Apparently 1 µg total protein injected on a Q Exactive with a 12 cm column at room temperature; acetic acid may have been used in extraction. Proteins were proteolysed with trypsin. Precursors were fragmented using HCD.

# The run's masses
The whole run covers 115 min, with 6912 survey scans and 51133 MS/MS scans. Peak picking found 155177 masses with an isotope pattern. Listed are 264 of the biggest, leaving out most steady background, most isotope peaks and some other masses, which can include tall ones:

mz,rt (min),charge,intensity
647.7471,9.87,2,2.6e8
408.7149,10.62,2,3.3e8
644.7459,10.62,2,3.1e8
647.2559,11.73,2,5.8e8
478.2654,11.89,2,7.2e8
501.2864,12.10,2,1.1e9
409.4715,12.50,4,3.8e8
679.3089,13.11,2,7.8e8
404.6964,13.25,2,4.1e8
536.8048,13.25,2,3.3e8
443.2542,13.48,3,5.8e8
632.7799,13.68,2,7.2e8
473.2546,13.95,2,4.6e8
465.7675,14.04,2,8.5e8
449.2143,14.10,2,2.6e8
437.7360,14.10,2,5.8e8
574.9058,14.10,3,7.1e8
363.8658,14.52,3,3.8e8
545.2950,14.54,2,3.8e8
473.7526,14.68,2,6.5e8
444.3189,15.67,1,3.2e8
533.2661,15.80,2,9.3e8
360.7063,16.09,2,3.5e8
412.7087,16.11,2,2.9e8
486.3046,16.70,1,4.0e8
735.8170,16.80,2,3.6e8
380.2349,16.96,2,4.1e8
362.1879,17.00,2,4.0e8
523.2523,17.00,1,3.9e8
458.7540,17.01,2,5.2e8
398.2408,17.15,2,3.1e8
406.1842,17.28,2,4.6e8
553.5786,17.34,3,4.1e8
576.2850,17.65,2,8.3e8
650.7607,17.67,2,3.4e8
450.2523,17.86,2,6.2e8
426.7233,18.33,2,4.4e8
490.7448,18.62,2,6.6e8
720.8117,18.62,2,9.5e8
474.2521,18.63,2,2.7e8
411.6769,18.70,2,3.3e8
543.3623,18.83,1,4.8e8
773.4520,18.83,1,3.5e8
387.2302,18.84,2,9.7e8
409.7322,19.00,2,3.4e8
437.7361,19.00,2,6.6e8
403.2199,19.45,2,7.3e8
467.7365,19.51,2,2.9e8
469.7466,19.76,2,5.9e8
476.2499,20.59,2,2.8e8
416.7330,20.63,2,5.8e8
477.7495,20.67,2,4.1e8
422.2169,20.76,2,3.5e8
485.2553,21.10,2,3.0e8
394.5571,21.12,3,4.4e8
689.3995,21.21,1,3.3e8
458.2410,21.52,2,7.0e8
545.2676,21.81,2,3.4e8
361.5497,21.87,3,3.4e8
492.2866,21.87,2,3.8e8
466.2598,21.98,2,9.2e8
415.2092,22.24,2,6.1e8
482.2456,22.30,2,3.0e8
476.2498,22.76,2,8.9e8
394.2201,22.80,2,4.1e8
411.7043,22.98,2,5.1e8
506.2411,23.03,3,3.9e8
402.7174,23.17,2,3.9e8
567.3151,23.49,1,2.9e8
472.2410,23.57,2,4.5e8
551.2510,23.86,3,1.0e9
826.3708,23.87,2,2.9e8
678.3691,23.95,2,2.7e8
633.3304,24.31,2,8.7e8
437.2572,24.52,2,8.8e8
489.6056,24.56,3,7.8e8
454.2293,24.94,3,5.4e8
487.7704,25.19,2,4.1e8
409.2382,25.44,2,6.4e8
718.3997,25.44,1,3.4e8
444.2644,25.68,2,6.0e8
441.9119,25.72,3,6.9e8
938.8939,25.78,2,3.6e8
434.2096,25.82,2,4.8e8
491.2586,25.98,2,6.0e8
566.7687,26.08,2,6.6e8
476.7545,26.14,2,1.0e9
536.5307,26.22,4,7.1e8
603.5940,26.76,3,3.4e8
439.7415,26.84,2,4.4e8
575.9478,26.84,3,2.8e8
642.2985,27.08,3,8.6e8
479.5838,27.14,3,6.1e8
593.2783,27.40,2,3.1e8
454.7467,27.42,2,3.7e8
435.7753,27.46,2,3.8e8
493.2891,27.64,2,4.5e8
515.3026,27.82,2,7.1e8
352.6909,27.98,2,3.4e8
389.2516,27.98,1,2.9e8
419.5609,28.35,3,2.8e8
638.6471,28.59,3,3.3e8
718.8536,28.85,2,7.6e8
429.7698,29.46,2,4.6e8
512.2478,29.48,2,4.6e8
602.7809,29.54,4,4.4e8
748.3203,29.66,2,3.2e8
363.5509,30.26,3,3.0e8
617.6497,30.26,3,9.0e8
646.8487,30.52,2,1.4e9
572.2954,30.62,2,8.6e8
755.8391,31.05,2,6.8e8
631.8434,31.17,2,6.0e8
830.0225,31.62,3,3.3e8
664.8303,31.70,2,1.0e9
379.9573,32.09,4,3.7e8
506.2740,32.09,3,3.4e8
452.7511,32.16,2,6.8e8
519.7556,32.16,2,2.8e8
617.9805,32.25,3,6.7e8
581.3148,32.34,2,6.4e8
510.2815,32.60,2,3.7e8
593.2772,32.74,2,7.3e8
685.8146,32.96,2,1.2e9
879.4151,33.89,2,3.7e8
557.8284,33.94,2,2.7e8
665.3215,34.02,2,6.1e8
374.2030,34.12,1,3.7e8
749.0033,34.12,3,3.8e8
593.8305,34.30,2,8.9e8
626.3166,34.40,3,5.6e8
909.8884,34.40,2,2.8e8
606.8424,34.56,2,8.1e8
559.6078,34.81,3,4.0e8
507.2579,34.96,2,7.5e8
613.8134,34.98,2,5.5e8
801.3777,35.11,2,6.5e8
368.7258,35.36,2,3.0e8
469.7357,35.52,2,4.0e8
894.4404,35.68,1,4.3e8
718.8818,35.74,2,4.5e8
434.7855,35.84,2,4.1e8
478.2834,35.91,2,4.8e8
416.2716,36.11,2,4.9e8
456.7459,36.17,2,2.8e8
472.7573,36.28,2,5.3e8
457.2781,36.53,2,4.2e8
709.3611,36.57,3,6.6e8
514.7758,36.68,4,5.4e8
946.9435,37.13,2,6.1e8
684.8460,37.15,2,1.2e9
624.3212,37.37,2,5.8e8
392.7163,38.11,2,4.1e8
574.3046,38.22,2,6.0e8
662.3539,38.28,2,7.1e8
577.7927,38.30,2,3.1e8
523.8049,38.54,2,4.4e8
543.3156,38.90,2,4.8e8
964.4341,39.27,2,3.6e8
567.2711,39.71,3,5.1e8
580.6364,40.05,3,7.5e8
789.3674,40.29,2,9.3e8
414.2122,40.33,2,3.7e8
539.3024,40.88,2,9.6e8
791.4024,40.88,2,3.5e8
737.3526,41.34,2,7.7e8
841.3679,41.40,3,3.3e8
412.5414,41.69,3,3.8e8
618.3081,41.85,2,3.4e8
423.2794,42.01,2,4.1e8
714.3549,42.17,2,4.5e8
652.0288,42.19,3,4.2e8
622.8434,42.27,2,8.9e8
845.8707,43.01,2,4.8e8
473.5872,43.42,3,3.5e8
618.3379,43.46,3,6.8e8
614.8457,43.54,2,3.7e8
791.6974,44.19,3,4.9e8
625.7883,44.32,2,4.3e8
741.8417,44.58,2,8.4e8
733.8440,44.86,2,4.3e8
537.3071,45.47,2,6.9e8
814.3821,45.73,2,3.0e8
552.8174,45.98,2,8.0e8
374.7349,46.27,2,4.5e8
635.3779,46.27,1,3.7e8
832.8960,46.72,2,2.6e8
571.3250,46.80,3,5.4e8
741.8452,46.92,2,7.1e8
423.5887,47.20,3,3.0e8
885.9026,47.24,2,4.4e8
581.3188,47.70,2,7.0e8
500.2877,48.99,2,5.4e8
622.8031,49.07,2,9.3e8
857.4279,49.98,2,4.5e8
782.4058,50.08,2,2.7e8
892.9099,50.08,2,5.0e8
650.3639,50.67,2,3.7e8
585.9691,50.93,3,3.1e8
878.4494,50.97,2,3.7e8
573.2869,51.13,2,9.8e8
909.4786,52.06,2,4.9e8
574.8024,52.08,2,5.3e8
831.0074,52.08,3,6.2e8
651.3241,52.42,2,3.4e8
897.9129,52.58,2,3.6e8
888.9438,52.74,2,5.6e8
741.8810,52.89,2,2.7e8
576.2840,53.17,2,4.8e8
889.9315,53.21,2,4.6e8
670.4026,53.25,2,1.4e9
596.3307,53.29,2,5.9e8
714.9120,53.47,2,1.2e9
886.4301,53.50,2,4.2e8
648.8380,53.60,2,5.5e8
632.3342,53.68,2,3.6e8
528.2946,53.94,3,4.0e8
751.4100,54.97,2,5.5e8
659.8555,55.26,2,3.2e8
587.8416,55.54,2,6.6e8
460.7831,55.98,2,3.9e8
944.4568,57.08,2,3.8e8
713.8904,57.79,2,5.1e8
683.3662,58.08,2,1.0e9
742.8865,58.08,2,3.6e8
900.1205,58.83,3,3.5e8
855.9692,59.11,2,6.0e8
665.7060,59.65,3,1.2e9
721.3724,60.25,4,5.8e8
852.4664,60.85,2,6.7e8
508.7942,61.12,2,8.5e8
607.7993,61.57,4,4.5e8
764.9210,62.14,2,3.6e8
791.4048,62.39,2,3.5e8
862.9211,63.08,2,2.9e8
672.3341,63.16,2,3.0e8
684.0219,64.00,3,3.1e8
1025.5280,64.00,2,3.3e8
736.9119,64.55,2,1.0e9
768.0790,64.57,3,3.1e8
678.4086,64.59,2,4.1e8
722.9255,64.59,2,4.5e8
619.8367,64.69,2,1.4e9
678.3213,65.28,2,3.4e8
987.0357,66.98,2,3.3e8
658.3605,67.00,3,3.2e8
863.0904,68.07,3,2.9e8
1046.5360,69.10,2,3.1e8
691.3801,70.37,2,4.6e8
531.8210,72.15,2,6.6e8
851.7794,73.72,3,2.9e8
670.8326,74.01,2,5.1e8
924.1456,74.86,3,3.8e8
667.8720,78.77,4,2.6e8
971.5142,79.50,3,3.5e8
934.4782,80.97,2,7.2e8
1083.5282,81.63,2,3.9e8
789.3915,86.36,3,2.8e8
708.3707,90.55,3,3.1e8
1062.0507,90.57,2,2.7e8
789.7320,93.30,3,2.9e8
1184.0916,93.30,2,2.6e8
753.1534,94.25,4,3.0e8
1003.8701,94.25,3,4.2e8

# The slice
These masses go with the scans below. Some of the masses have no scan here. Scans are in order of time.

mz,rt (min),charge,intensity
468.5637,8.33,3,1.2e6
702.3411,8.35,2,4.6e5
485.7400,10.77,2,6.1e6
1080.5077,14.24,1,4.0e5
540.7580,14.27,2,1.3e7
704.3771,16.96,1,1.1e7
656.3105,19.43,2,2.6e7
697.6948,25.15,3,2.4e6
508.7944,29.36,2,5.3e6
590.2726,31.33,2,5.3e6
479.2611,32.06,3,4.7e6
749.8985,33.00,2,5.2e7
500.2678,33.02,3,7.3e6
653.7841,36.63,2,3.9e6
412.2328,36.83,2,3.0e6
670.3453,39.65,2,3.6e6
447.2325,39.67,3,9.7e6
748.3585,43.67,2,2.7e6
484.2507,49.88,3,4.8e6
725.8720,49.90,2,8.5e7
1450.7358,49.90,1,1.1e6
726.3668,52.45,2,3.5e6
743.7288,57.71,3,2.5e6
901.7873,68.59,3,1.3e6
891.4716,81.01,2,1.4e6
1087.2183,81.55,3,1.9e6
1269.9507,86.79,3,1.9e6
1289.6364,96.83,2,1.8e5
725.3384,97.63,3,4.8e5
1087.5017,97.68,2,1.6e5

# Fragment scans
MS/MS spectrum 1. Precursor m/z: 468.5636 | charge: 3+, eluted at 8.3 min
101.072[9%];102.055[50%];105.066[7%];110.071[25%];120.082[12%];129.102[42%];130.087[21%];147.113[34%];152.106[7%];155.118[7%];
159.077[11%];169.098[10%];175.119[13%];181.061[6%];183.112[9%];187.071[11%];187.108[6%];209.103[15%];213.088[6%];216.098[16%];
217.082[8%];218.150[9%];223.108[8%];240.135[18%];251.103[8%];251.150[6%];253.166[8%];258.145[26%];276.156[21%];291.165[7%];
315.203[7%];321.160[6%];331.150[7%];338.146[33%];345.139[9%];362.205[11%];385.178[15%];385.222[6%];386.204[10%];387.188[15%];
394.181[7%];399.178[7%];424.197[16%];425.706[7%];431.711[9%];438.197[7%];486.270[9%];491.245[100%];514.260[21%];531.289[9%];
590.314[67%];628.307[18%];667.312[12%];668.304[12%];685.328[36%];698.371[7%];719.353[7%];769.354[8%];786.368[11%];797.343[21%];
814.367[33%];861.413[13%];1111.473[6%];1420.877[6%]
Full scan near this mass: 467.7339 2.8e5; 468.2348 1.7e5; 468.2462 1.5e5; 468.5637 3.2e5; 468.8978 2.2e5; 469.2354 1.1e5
Possible sequences:
* IRDENGEVSQEK | 0.99
Ions assigned: 147.11 y1; 276.16 y2; 491.25 y4; 590.31 y5; 719.35 y6; 385.22 b3; 514.26 b4; 628.31 b5; 685.33 b6; 814.37 b7; 129.10 y1-H2O; 130.09 y1-NH3; 258.15 y2-H2O; 386.20 y3-H2O; 387.19 y3-NH3; 253.17 b2-NH3; 667.31 b6-H2O; 668.30 b6-NH3; 797.34 b7-NH3; 399.18 b7-NH3++; 486.27 a4; 159.08 internal GE-CO; 169.10 internal VS-H2O; 187.07 internal GE; 187.11 internal VS; 216.10 internal SQ; 345.14 internal SQE; 101.07 Q immonium; 102.06 E immonium

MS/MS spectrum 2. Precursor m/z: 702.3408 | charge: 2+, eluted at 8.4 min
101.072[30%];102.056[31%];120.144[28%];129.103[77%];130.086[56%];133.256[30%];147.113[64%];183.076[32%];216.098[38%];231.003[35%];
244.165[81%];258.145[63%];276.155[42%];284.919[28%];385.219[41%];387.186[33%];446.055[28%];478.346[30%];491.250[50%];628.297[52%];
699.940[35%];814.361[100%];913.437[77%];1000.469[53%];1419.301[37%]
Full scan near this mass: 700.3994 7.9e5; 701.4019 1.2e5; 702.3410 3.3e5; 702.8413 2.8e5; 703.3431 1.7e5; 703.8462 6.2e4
The same neutral mass as scan 1, at another charge and at about the same time. Shared peaks include that scan's b3, b7, y1, y2 and y4.
Possible sequences:
* IRDENGEVSQEK | 0.99
Ions assigned: 147.11 y1; 276.16 y2; 491.25 y4; 385.22 b3; 814.36 b7; 913.44 b8; 1000.47 b9; 129.10 y1-H2O; 130.09 y1-NH3; 258.15 y2-H2O; 387.19 y3-NH3; 216.10 internal SQ; 101.07 Q immonium; 102.06 E immonium

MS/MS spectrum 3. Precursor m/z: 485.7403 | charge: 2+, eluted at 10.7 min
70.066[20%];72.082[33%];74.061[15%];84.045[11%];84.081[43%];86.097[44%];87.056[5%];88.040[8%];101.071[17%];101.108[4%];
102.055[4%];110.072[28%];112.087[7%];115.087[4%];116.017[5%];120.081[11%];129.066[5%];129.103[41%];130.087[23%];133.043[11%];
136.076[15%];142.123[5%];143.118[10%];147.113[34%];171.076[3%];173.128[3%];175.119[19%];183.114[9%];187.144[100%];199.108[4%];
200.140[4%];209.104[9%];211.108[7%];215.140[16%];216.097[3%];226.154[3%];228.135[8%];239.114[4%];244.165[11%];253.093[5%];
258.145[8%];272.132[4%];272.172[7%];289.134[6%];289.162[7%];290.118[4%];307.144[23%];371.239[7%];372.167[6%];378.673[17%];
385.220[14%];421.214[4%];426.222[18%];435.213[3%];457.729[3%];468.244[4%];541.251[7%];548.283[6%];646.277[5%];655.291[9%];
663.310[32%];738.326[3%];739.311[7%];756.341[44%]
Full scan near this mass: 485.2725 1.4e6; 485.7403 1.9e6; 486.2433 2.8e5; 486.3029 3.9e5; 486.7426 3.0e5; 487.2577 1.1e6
Possible sequences:
* TITNDHNR | 0.99
Ions assigned: 175.12 y1; 289.16 y2; 426.22 y3; 541.25 y4; 655.29 y5; 756.34 y6; 378.67 y6++; 435.21 y7++; 215.14 b2; 272.13 y2-NH3; 738.33 y6-H2O; 739.31 y6-NH3; 74.06 a1; 187.14 a2; 86.10 L/I immonium; 87.06 N immonium; 88.04 D immonium; 110.07 H immonium; 112.09 R-NH3 immonium

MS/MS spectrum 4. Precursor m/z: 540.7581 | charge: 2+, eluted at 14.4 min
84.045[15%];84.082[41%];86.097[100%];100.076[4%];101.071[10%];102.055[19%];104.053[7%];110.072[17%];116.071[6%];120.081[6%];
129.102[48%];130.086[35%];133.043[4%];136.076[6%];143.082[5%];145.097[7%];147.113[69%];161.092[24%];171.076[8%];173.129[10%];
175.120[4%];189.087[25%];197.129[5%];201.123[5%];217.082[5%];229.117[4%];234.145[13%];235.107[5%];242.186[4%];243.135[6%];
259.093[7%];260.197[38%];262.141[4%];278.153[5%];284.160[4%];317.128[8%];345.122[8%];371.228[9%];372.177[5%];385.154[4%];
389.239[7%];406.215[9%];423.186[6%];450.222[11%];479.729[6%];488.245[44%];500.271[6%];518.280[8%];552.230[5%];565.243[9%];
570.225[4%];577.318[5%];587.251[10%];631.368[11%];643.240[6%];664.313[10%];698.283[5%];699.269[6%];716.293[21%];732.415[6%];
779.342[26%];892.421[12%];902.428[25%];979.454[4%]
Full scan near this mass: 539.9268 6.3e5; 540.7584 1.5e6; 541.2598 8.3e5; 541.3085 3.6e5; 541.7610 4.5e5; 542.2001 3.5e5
Possible sequences:
* TSIDVDSESK | 0.99
Ions assigned: 147.11 y1; 234.15 y2; 450.22 y4; 565.24 y5; 664.31 y6; 779.34 y7; 892.42 y8; 979.45 y9; 189.09 b2; 129.10 y1-H2O; 130.09 y1-NH3; 171.08 b2-H2O; 284.16 b3-H2O; 161.09 a2; 173.13 internal SI-CO; 201.12 internal SI; 217.08 internal SE; 229.12 internal ID; 84.05 E-H2O immonium; 84.08 K-NH3 immonium; 86.10 L/I immonium; 102.06 E immonium

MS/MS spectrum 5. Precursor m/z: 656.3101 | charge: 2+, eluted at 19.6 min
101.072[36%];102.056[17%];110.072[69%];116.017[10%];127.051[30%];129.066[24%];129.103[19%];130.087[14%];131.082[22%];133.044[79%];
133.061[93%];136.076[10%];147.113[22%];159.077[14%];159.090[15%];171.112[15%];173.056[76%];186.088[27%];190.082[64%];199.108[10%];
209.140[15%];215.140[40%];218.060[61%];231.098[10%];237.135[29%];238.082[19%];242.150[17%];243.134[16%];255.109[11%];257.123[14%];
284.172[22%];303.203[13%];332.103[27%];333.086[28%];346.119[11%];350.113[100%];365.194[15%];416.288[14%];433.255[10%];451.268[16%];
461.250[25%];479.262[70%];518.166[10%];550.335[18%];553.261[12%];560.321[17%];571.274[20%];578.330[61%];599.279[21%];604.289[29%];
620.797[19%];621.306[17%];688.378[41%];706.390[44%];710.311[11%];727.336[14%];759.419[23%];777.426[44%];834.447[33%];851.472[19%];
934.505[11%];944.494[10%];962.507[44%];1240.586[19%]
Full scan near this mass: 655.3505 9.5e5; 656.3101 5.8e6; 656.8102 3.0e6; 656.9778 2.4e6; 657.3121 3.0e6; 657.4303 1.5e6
Possible sequences:
* EIVHVQAGQC[Carbamidomethyl]GN | 0.99
Ions assigned: 133.06 y1; 190.08 y2; 350.11 y3; 243.13 b2; 479.26 b4; 578.33 b5; 706.39 b6; 777.43 b7; 834.45 b8; 962.51 b9; 173.06 y2-NH3; 332.10 y3-H2O; 333.09 y3-NH3; 518.17 y5-NH3; 461.25 b4-H2O; 560.32 b5-H2O; 688.38 b6-H2O; 759.42 b7-H2O; 944.49 b9-H2O; 553.26 b10-NH3++; 102.06 a1; 215.14 a2; 451.27 a4; 550.34 a5; 934.51 a9; 129.07 internal AG; 186.09 internal GQ; 209.14 internal VH-CO; 218.06 internal C[Carbamidomethyl]G; 237.14 internal VH; 257.12 internal QAG; 346.12 internal GQC[Carbamidomethyl]; 365.19 internal HVQ; 101.07 Q immonium; 110.07 H immonium; 133.04 C(cam) immonium

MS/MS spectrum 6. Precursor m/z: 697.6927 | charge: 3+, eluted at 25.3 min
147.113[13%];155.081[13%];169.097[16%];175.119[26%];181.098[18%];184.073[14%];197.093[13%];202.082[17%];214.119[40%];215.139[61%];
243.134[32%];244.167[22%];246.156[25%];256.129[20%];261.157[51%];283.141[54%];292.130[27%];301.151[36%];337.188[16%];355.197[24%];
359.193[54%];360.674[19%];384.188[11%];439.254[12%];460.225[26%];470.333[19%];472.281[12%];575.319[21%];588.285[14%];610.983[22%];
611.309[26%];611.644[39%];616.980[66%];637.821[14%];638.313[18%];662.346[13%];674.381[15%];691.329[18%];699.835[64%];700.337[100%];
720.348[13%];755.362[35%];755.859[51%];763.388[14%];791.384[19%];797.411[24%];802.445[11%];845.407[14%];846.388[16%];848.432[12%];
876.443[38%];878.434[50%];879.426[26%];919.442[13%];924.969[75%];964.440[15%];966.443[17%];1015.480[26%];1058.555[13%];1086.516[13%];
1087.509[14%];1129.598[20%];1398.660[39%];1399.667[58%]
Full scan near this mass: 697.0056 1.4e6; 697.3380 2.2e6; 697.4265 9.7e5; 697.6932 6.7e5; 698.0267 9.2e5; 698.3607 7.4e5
Possible sequences:
* IEPGTAQQHAQQQVNSIGGK | 0.99
Ions assigned: 147.11 y1; 261.16 y3; 575.32 y6; 674.38 y7; 802.45 y8; 1058.56 y10; 1129.60 y11; 797.41 y15++; 876.44 y17++; 924.97 y18++; 616.98 y18+++; 243.13 b2; 1399.67 b13-H2O; 700.34 b13-H2O++; 215.14 a2; 256.13 internal PGT; 283.14 internal TAQ-H2O; 301.15 internal TAQ

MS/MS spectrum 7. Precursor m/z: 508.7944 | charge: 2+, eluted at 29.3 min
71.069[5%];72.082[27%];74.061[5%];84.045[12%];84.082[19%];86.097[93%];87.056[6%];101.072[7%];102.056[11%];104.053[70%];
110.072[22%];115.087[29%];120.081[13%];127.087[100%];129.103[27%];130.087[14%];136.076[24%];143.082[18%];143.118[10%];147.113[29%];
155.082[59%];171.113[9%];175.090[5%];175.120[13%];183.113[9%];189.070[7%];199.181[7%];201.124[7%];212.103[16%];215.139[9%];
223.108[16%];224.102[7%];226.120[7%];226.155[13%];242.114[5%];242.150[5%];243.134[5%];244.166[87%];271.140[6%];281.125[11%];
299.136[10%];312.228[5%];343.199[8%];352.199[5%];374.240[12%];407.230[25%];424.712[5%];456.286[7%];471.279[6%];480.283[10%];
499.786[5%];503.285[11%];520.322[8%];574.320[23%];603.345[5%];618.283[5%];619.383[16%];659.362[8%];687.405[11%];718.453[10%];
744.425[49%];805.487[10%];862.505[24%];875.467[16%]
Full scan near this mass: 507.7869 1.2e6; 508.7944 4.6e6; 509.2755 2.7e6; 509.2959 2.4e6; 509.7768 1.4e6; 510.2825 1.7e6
Possible sequences:
* GPGSVVLYPK | 0.99
Ions assigned: 147.11 y1; 244.17 y2; 407.23 y3; 619.38 y5; 718.45 y6; 805.49 y7; 862.51 y8; 480.28 y9++; 155.08 b2; 212.10 b3; 299.14 b4; 129.10 y1-H2O; 130.09 y1-NH3; 226.16 y2-H2O; 503.29 y4-NH3; 471.28 y9-H2O++; 281.13 b4-H2O; 127.09 a2; 271.14 a4; 499.79 precursor-H2O++; 224.10 internal PGS-H2O; 242.11 internal PGS; 312.23 internal VVL; 343.20 internal GSVV; 72.08 V immonium; 84.08 K-NH3 immonium; 86.10 L/I immonium; 136.08 Y immonium
Likely co-fragmented peptide: AAMGLAEGGLK (2+, m/z 509.28): 143.08 b2; 374.24 y4; 574.32 y6; 687.41 y7; 744.43 y8; 875.47 y9

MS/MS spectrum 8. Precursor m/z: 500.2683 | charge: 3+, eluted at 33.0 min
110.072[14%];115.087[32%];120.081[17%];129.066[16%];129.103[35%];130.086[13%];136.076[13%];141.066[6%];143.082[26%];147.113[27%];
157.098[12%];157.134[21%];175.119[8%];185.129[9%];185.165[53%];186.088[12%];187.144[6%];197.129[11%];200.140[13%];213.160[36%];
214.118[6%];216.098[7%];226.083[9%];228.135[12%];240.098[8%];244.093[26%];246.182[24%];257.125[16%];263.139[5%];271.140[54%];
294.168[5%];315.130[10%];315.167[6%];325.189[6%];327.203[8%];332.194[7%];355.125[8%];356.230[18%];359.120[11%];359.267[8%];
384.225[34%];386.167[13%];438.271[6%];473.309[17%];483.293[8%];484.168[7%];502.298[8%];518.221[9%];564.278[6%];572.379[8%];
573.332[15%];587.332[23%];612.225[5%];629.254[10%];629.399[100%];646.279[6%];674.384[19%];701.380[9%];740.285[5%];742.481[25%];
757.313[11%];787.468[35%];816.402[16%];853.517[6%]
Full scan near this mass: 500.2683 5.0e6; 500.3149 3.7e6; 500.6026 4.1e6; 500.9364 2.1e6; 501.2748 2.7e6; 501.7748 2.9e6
Possible sequences:
* AANEDQQIGVNIVK | 0.99
Ions assigned: 147.11 y1; 246.18 y2; 359.27 y3; 473.31 y4; 572.38 y5; 629.40 y6; 742.48 y7; 143.08 b2; 257.13 b3; 386.17 b4; 629.25 b6; 757.31 b7; 129.10 y1-H2O; 130.09 y1-NH3; 853.52 y8-NH3; 240.10 b3-NH3; 484.17 b5-NH3; 612.23 b6-NH3; 740.29 b7-NH3; 115.09 a2; 271.14 internal GVN; 315.13 internal ANE; 327.20 internal VNI; 359.12 internal NED; 384.23 internal IGVN
Likely co-fragmented peptide: IVLTAGLQGK (2+, m/z 500.31): 213.16 b2; 332.19 y3; 502.30 y5; 573.33 y6; 674.38 y7; 787.47 y8

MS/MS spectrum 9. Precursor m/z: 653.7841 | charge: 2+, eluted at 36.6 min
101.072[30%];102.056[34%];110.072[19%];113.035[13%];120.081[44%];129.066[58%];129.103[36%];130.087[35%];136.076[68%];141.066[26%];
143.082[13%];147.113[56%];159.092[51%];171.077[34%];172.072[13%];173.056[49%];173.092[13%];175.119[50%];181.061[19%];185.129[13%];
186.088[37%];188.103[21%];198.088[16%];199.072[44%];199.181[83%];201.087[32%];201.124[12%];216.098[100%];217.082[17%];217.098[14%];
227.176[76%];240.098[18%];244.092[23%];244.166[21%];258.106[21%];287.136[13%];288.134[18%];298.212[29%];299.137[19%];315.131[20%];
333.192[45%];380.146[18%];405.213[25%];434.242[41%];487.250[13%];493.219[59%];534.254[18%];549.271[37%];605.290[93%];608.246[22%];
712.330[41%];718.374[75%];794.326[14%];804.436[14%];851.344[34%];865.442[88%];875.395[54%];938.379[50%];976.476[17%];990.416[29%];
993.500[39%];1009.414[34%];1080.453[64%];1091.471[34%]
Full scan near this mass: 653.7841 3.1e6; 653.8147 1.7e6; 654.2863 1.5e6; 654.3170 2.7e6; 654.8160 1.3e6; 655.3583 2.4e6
Possible sequences:
* TNTDYYDTWK | 0.99
Ions assigned: 147.11 y1; 333.19 y2; 434.24 y3; 549.27 y4; 712.33 y5; 875.40 y6; 990.42 y7; 1091.47 y8; 216.10 b2; 129.10 y1-H2O; 130.09 y1-NH3; 198.09 b2-H2O; 199.07 b2-NH3; 299.14 b3-H2O; 188.10 a2; 380.15 internal TDY; 136.08 Y immonium; 159.09 W immonium
Likely co-fragmented peptide: GGAEQFIAETER (2+, m/z 654.32): 175.12 y1; 186.09 b3; 315.13 b4; 405.21 y3; 534.25 y4; 605.29 y5; 718.37 y6; 865.44 y7; 993.50 y8

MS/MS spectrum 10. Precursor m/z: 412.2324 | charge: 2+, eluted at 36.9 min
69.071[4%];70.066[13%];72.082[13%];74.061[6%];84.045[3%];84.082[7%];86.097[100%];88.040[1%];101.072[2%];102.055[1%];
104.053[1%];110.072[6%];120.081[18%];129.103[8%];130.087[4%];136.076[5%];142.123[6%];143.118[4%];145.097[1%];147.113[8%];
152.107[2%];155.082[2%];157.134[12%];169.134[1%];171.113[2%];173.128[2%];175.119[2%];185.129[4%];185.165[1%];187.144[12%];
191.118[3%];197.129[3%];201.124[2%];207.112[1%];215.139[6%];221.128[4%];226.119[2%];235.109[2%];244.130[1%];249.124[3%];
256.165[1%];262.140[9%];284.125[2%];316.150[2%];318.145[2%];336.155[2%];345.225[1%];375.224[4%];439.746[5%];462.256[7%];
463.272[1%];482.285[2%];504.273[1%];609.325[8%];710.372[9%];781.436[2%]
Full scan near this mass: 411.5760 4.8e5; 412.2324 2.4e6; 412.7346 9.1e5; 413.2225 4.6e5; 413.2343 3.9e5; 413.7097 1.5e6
Possible sequences:
* ITFSLDK | 0.99
Ions assigned: 147.11 y1; 262.14 y2; 375.22 y3; 462.26 y4; 609.33 y5; 710.37 y6; 215.14 b2; 129.10 y1-H2O; 130.09 y1-NH3; 244.13 y2-H2O; 197.13 b2-H2O; 187.14 a2; 173.13 internal SL-CO; 201.12 internal SL; 207.11 internal FS-CO; 221.13 internal TF-CO; 235.11 internal FS; 249.12 internal TF; 316.15 internal SLD; 318.15 internal TFS-H2O; 336.16 internal TFS; 74.06 T immonium; 84.08 K-NH3 immonium; 86.10 L/I immonium; 88.04 D immonium; 120.08 F immonium

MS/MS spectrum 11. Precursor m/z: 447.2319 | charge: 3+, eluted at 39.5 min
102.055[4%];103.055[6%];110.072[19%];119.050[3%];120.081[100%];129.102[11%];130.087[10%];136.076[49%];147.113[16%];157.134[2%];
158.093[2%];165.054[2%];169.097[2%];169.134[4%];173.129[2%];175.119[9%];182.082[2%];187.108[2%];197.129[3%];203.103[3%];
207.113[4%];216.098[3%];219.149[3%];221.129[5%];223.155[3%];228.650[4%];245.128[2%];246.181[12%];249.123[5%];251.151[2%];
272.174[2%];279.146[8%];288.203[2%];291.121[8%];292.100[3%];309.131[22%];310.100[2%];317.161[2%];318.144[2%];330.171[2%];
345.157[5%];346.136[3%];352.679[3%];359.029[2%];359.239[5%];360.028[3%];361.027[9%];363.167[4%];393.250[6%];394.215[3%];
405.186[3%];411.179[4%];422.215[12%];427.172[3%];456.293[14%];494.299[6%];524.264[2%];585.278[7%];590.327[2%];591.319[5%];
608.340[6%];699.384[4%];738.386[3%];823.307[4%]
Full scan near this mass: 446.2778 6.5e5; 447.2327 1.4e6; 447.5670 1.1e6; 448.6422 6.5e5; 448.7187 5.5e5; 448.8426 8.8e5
Possible sequences:
* GNHIYFNTFVK | 0.99
Ions assigned: 147.11 y1; 246.18 y2; 393.25 y3; 197.13 y3++; 494.30 y4; 608.34 y5; 309.13 b3; 422.22 b4; 585.28 b5; 129.10 y1-H2O; 130.09 y1-NH3; 590.33 y5-H2O; 591.32 y5-NH3; 738.39 y6-NH3; 291.12 b3-H2O; 292.10 b3-NH3; 405.19 b4-NH3; 216.10 internal NT; 221.13 internal TF-CO; 223.16 internal HI-CO; 249.12 internal TF; 251.15 internal HI; 345.16 internal FNT-H2O; 363.17 internal FNT; 110.07 H immonium; 120.08 F immonium; 136.08 Y immonium

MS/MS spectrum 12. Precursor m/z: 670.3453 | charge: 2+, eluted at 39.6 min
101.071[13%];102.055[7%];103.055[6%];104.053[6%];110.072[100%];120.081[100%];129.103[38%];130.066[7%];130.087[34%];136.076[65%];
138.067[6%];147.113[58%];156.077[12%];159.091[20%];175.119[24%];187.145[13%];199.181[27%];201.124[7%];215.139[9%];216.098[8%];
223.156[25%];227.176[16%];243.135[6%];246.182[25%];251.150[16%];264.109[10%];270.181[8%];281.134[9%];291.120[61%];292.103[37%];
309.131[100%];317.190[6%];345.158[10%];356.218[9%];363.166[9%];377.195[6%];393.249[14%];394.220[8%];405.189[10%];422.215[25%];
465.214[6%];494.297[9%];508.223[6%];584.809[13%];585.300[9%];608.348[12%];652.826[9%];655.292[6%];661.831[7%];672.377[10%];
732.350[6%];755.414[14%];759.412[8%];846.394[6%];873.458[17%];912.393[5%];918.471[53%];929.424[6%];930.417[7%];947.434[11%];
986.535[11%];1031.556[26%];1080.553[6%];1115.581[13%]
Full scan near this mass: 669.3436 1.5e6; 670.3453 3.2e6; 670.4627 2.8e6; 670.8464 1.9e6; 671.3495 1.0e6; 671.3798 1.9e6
Same neutral mass as scan 11, at another charge and at about the same time. Shared peaks include that scan's b3, b4, y1, y2, y3, y4 and y5.
Possible sequences:
* GNHIYFNTFVK | 0.99
Ions assigned: 147.11 y1; 246.18 y2; 393.25 y3; 494.30 y4; 608.35 y5; 755.41 y6; 918.47 y7; 1031.56 y8; 584.81 y9++; 309.13 b3; 422.22 b4; 732.35 b6; 846.39 b7; 947.43 b8; 129.10 y1-H2O; 130.09 y1-NH3; 291.12 b3-H2O; 292.10 b3-NH3; 405.19 b4-NH3; 929.42 b8-H2O; 930.42 b8-NH3; 465.21 b8-H2O++; 281.13 a3; 394.22 a4; 661.83 precursor-NH3++; 216.10 internal NT; 223.16 internal HI-CO; 251.15 internal HI; 345.16 internal FNT-H2O; 363.17 internal FNT; 110.07 H immonium; 120.08 F immonium; 136.08 Y immonium

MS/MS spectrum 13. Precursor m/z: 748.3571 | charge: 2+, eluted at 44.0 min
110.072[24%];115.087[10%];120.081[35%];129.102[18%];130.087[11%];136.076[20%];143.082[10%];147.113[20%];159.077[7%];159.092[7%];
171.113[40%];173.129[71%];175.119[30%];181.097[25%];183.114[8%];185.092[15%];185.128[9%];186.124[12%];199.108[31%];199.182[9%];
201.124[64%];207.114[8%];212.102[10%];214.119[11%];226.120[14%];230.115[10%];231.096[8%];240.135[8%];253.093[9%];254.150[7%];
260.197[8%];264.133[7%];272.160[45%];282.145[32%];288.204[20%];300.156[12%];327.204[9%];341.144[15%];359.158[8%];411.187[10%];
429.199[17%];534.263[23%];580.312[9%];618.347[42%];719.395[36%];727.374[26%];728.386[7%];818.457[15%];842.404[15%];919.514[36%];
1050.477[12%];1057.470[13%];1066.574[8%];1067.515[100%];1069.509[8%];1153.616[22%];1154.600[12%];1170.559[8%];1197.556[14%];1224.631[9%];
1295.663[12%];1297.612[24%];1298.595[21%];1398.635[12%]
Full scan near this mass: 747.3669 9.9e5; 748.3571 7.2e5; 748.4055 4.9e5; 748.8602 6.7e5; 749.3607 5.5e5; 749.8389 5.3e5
Possible sequences:
* PTTEPQDFYELR | 0.99
Ions assigned: 175.12 y1; 288.20 y2; 580.31 y4; 727.37 y5; 842.40 y6; 1067.52 y8; 534.26 y8++; 1297.61 y10; 199.11 b2; 300.16 b3; 429.20 b4; 181.10 b2-H2O; 282.15 b3-H2O; 411.19 b4-H2O; 171.11 a2; 272.16 a3; 226.12 internal PQ; 231.10 internal TE; 341.14 internal PQD; 120.08 F immonium; 136.08 Y immonium

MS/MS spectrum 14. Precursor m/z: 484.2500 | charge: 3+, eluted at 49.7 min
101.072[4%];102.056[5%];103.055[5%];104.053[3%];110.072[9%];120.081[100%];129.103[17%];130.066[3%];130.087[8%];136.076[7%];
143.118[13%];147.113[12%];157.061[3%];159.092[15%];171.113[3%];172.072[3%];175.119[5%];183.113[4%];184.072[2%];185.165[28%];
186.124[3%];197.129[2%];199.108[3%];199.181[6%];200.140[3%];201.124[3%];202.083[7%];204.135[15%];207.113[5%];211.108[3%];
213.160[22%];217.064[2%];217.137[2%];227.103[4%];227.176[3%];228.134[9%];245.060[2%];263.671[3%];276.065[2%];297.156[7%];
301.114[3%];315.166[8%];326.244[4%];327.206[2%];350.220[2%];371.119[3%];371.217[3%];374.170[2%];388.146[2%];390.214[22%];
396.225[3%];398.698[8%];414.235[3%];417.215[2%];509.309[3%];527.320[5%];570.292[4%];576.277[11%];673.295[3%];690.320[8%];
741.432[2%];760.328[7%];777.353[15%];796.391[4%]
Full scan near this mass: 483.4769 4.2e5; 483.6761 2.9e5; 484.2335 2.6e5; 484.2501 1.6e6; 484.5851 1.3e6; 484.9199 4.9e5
Possible sequences:
* IVLNSFSNGEWGK | 0.99
Ions assigned: 147.11 y1; 204.14 y2; 390.21 y3; 576.28 y5; 690.32 y6; 777.35 y7; 213.16 b2; 326.24 b3; 527.32 b5; 129.10 y1-H2O; 130.09 y1-NH3; 186.12 y2-H2O; 673.30 y6-NH3; 760.33 y7-NH3; 509.31 b5-H2O; 185.17 a2; 172.07 internal NG; 184.07 internal NS-H2O; 200.14 internal LN-CO; 202.08 internal NS; 228.13 internal LN; 297.16 internal LNS-H2O; 301.11 internal NGE; 315.17 internal LNS; 327.21 internal VLN; 388.15 internal SNGE; 414.24 internal VLNS; 102.06 E immonium; 120.08 F immonium; 159.09 W immonium

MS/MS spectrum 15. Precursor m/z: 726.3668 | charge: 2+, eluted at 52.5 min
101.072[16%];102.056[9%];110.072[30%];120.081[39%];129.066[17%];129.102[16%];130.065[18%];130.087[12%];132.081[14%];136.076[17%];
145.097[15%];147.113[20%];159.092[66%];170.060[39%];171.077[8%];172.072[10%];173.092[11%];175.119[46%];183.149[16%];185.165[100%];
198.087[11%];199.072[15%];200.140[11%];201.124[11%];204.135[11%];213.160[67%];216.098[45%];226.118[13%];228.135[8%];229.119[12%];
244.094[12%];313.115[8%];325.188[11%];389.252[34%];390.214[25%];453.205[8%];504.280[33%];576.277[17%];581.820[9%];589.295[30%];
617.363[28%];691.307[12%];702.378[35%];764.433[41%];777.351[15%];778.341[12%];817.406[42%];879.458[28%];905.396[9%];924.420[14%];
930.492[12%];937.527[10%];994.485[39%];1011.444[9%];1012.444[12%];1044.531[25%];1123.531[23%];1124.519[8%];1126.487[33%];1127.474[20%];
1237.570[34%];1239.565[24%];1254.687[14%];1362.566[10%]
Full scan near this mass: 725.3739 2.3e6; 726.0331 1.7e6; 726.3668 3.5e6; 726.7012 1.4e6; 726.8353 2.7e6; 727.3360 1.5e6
Compared with scan 14, the neutral mass is about 0.99 Da heavier. Recurring here: that scan's b2, y1, y2, y3 and y5. Moved by the same mass: scan 14's y6 to 691.31, y7 to 778.34.
Possible sequences:
* IVLNSFSN[Deamidated]GEWGK | 0.70
* IVLN[Deamidated]SFSNGEWGK | 0.25
Ions assigned (best match): 147.11 y1; 204.14 y2; 390.21 y3; 576.28 y5; 691.31 y6; 778.34 y7; 1012.44 y9; 1126.49 y10; 1239.57 y11; 213.16 b2; 129.10 y1-H2O; 130.09 y1-NH3; 185.17 a2; 102.06 E immonium; 120.08 F immonium; 159.09 W immonium

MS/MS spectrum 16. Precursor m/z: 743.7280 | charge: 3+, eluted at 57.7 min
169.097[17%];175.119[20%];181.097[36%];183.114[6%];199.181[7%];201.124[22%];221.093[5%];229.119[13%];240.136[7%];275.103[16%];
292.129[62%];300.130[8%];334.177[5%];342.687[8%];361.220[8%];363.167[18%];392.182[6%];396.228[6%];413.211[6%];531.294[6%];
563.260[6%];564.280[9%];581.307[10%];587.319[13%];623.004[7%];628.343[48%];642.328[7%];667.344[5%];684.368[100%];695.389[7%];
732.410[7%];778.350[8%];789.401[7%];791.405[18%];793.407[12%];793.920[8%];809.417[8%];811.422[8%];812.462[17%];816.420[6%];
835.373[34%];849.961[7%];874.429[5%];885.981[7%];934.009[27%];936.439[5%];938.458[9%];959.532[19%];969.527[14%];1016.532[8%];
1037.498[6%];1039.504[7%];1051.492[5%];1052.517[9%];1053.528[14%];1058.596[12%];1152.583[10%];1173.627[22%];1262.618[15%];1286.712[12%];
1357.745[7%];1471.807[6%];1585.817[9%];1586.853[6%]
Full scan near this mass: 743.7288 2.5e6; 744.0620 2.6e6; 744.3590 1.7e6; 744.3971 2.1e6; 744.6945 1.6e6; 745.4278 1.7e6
Possible sequences:
* YQAPAINNAIDVFKPPESVR | 0.99
Ions assigned: 175.12 y1; 361.22 y3; 587.32 y5; 684.37 y6; 342.69 y6++; 812.46 y7; 959.53 y8; 1058.60 y9; 1173.63 y10; 1286.71 y11; 1357.75 y12; 1471.81 y13; 1585.82 y14; 849.96 y15++; 934.01 y17++; 623.00 y17+++; 969.53 y18++; 292.13 b2; 363.17 b3; 667.34 y6-NH3; 334.18 y6-NH3++; 275.10 b2-NH3; 169.10 internal AP; 201.12 internal ID-CO; 229.12 internal ID; 240.14 internal APA; 300.13 internal NNA; 396.23 internal PAIN; 581.31 internal PAINNA

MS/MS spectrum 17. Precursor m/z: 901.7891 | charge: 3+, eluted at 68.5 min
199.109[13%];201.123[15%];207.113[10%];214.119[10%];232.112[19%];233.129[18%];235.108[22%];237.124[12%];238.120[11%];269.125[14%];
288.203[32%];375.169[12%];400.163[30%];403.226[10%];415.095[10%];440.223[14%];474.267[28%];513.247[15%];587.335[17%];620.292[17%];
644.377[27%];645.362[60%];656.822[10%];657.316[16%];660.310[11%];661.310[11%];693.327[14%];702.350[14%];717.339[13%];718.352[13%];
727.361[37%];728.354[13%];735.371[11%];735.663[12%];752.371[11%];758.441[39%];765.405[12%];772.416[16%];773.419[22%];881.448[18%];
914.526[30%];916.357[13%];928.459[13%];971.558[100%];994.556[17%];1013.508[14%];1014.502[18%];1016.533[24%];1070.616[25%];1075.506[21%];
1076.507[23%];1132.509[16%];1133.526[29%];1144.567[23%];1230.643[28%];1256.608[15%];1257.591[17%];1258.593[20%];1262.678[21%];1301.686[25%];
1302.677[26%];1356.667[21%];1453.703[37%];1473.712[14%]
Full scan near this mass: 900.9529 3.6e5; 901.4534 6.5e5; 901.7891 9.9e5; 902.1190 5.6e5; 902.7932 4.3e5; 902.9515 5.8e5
Possible sequences:
* FDHLFGPNFGPTAAC[Carbamidomethyl]VGGVIGQEAIK via the M+1 peak | 0.99
Ions assigned: 645.36 y6; 758.44 y7; 914.53 y9; 971.56 y10; 1070.62 y11; 1230.64 y12; 1301.69 y13; 400.16 b3; 513.25 b4; 660.31 b5; 717.34 b6; 1075.51 b9; 1132.51 b10; 1013.51 y21-NH3++; 656.82 b12-H2O++; 235.11 a2; 214.12 internal VGG; 269.13 internal GPN; 661.31 b5 13C; 1076.51 b9 13C

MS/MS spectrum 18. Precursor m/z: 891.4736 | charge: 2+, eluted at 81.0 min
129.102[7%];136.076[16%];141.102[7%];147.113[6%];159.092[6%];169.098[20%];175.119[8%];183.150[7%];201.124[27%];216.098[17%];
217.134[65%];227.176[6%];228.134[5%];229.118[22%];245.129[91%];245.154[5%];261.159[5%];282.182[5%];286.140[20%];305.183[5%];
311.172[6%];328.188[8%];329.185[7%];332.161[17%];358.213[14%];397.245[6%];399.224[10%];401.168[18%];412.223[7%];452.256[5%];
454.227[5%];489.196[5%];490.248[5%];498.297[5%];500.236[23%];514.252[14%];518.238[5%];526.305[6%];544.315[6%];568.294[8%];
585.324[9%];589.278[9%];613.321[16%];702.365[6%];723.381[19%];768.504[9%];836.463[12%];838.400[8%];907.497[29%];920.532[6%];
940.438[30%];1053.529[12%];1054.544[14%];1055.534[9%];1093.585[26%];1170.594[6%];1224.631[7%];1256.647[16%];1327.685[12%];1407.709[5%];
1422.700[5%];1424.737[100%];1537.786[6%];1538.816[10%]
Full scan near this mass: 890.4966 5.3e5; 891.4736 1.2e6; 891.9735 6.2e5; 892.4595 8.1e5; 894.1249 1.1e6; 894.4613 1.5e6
Possible sequences:
* PFLPAYWALGYQLSR | 0.99
Ions assigned: 175.12 y1; 723.38 y6; 836.46 y7; 907.50 y8; 1093.59 y9; 1256.65 y10; 1327.69 y11; 1424.74 y12; 245.13 b2; 358.21 b3; 526.31 b5; 1407.71 b12; 217.13 a2; 141.10 internal PA-CO; 169.10 internal PA; 201.12 internal LS; 261.16 internal FL; 282.18 internal LPA; 311.17 internal QLS-H2O; 329.19 internal QLS; 332.16 internal PAY; 518.24 internal PAYW; 589.28 internal PAYWA; 702.37 internal PAYWAL; 136.08 Y immonium; 159.09 W immonium

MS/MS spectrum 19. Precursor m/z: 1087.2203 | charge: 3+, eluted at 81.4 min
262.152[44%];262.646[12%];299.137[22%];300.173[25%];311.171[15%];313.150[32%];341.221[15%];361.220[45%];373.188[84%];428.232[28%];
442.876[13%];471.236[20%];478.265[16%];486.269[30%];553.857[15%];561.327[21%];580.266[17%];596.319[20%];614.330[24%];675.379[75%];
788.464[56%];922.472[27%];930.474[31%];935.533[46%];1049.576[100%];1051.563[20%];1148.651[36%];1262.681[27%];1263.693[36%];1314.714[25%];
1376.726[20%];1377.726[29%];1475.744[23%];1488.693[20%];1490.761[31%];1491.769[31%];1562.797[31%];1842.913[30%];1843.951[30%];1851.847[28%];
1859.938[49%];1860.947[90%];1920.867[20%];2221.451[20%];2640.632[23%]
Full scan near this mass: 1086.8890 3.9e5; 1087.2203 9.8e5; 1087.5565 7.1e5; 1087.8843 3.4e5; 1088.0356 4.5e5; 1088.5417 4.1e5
Possible sequences:
* SVWIQVTSPTNWPSNANNNVNFINSIVSR via the M+1 peak | 0.98
Ions assigned: 262.15 y2; 361.22 y3; 675.38 y6; 788.46 y7; 935.53 y8; 1049.58 y9; 1148.65 y10; 1262.68 y11; 1376.73 y12; 1490.76 y13; 1859.94 y17; 930.47 y17++; 373.19 b3; 486.27 b4; 614.33 b5; 1842.91 y17-NH3; 596.32 b5-H2O; 299.14 internal PSN; 300.17 internal WI; 313.15 internal PTN; 341.22 internal IQV; 428.23 internal WIQ; 1263.69 y11 13C; 1377.73 y12 13C; 1491.77 y13 13C; 1860.95 y17 13C

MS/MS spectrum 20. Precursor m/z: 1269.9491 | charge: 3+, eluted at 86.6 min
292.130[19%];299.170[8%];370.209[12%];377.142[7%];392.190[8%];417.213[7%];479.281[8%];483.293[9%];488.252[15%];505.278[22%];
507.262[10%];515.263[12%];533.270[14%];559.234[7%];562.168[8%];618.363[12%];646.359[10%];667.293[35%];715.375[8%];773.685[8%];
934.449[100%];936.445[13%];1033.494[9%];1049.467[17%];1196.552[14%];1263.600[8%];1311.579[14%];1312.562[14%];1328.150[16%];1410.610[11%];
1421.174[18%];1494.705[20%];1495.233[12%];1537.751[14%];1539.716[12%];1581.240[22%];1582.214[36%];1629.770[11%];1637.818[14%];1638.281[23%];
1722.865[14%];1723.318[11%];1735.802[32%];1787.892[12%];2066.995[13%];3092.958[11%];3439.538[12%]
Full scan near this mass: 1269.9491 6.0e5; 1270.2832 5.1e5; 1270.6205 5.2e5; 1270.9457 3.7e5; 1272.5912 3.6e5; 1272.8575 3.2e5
Possible sequences:
* AYGAGLLSSFGELQ[Deamidated]YALSDKPEVVDFDPAVC[Carbamidomethyl]C[Carbamidomethyl]VTK | 0.80
* another sequence or form | 0.20
Ions assigned: 507.26 y4; 667.29 y5; 934.45 y8; 1049.47 y9; 1196.55 y10; 1311.58 y11; 1735.80 y15; 1033.49 y18++; 1328.15 y23++; 1421.17 y25++; 1494.71 y26++; 1638.28 y29++; 1723.32 y31++; 292.13 b3; 533.27 b6; 646.36 b7; 1629.77 b16; 515.26 b6-H2O; 715.38 b8-H2O; 505.28 a6; 618.36 a7; 299.17 internal GAGL

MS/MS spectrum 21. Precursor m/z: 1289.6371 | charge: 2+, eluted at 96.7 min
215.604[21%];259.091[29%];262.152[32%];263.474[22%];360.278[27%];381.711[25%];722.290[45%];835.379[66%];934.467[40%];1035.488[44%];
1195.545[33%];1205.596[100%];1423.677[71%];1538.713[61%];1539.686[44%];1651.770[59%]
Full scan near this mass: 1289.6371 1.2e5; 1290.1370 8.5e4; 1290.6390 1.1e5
Possible sequences:
* TLEEVNQLLDSMGLTVLSEEDSR | 0.90
Ions assigned: 262.15 y2; 722.29 y6; 835.38 y7; 1035.49 y9; 1205.60 y11; 1423.68 y13; 1538.71 y14; 1651.77 y15; 259.09 internal EE

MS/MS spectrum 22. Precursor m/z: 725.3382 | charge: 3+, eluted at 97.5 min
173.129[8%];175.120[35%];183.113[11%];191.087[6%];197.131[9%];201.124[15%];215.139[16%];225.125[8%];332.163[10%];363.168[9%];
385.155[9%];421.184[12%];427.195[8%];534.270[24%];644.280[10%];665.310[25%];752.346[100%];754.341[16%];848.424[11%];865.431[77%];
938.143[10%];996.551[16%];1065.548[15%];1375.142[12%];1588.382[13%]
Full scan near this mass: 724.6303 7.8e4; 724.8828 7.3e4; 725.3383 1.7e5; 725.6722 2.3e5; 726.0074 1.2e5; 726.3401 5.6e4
Possible sequences:
* ELC[Carbamidomethyl]SATANFDSIISMLMDR | 0.90
Ions assigned: 175.12 y1; 421.18 y3; 534.27 y4; 665.31 y5; 752.35 y6; 865.43 y7; 1065.55 y9; 225.13 b2-H2O; 385.16 b3-H2O; 644.28 b6-H2O; 215.14 a2; 173.13 internal SI-CO; 183.11 internal SI-H2O; 201.12 internal SI; 332.16 internal ISM

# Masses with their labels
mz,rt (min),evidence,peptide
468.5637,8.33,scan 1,IRDENGEVSQEK
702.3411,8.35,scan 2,IRDENGEVSQEK
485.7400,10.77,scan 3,TITNDHNR
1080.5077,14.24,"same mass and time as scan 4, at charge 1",TSIDVDSESK
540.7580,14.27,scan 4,TSIDVDSESK
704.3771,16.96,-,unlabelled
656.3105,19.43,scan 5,EIVHVQAGQC[Carbamidomethyl]GN
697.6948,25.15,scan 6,IEPGTAQQHAQQQVNSIGGK
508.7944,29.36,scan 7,GPGSVVLYPK
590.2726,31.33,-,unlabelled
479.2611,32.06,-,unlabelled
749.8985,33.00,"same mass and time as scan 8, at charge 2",AANEDQQIGVNIVK
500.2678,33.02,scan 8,AANEDQQIGVNIVK
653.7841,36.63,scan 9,TNTDYYDTWK
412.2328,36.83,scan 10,ITFSLDK
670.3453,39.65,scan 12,GNHIYFNTFVK
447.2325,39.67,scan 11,GNHIYFNTFVK
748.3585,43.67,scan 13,PTTEPQDFYELR
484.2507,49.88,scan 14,IVLNSFSNGEWGK
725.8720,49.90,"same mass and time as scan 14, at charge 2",IVLNSFSNGEWGK
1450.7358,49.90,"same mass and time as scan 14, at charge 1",IVLNSFSNGEWGK
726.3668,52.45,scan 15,IVLNSFSN[Deamidated]GEWGK (site uncertain)
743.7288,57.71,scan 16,YQAPAINNAIDVFKPPESVR
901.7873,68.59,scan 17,FDHLFGPNFGPTAAC[Carbamidomethyl]VGGVIGQEAIK via the M+1 peak
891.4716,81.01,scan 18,PFLPAYWALGYQLSR
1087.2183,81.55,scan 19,SVWIQVTSPTNWPSNANNNVNFINSIVSR via the M+1 peak
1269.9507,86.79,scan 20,AYGAGLLSSFGELQ[Deamidated]YALSDKPEVVDFDPAVC[Carbamidomethyl]C[Carbamidomethyl]VTK (uncertain)
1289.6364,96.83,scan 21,TLEEVNQLLDSMGLTVLSEEDSR
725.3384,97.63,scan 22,ELC[Carbamidomethyl]SATANFDSIISMLMDR
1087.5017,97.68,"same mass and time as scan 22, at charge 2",ELC[Carbamidomethyl]SATANFDSIISMLMDR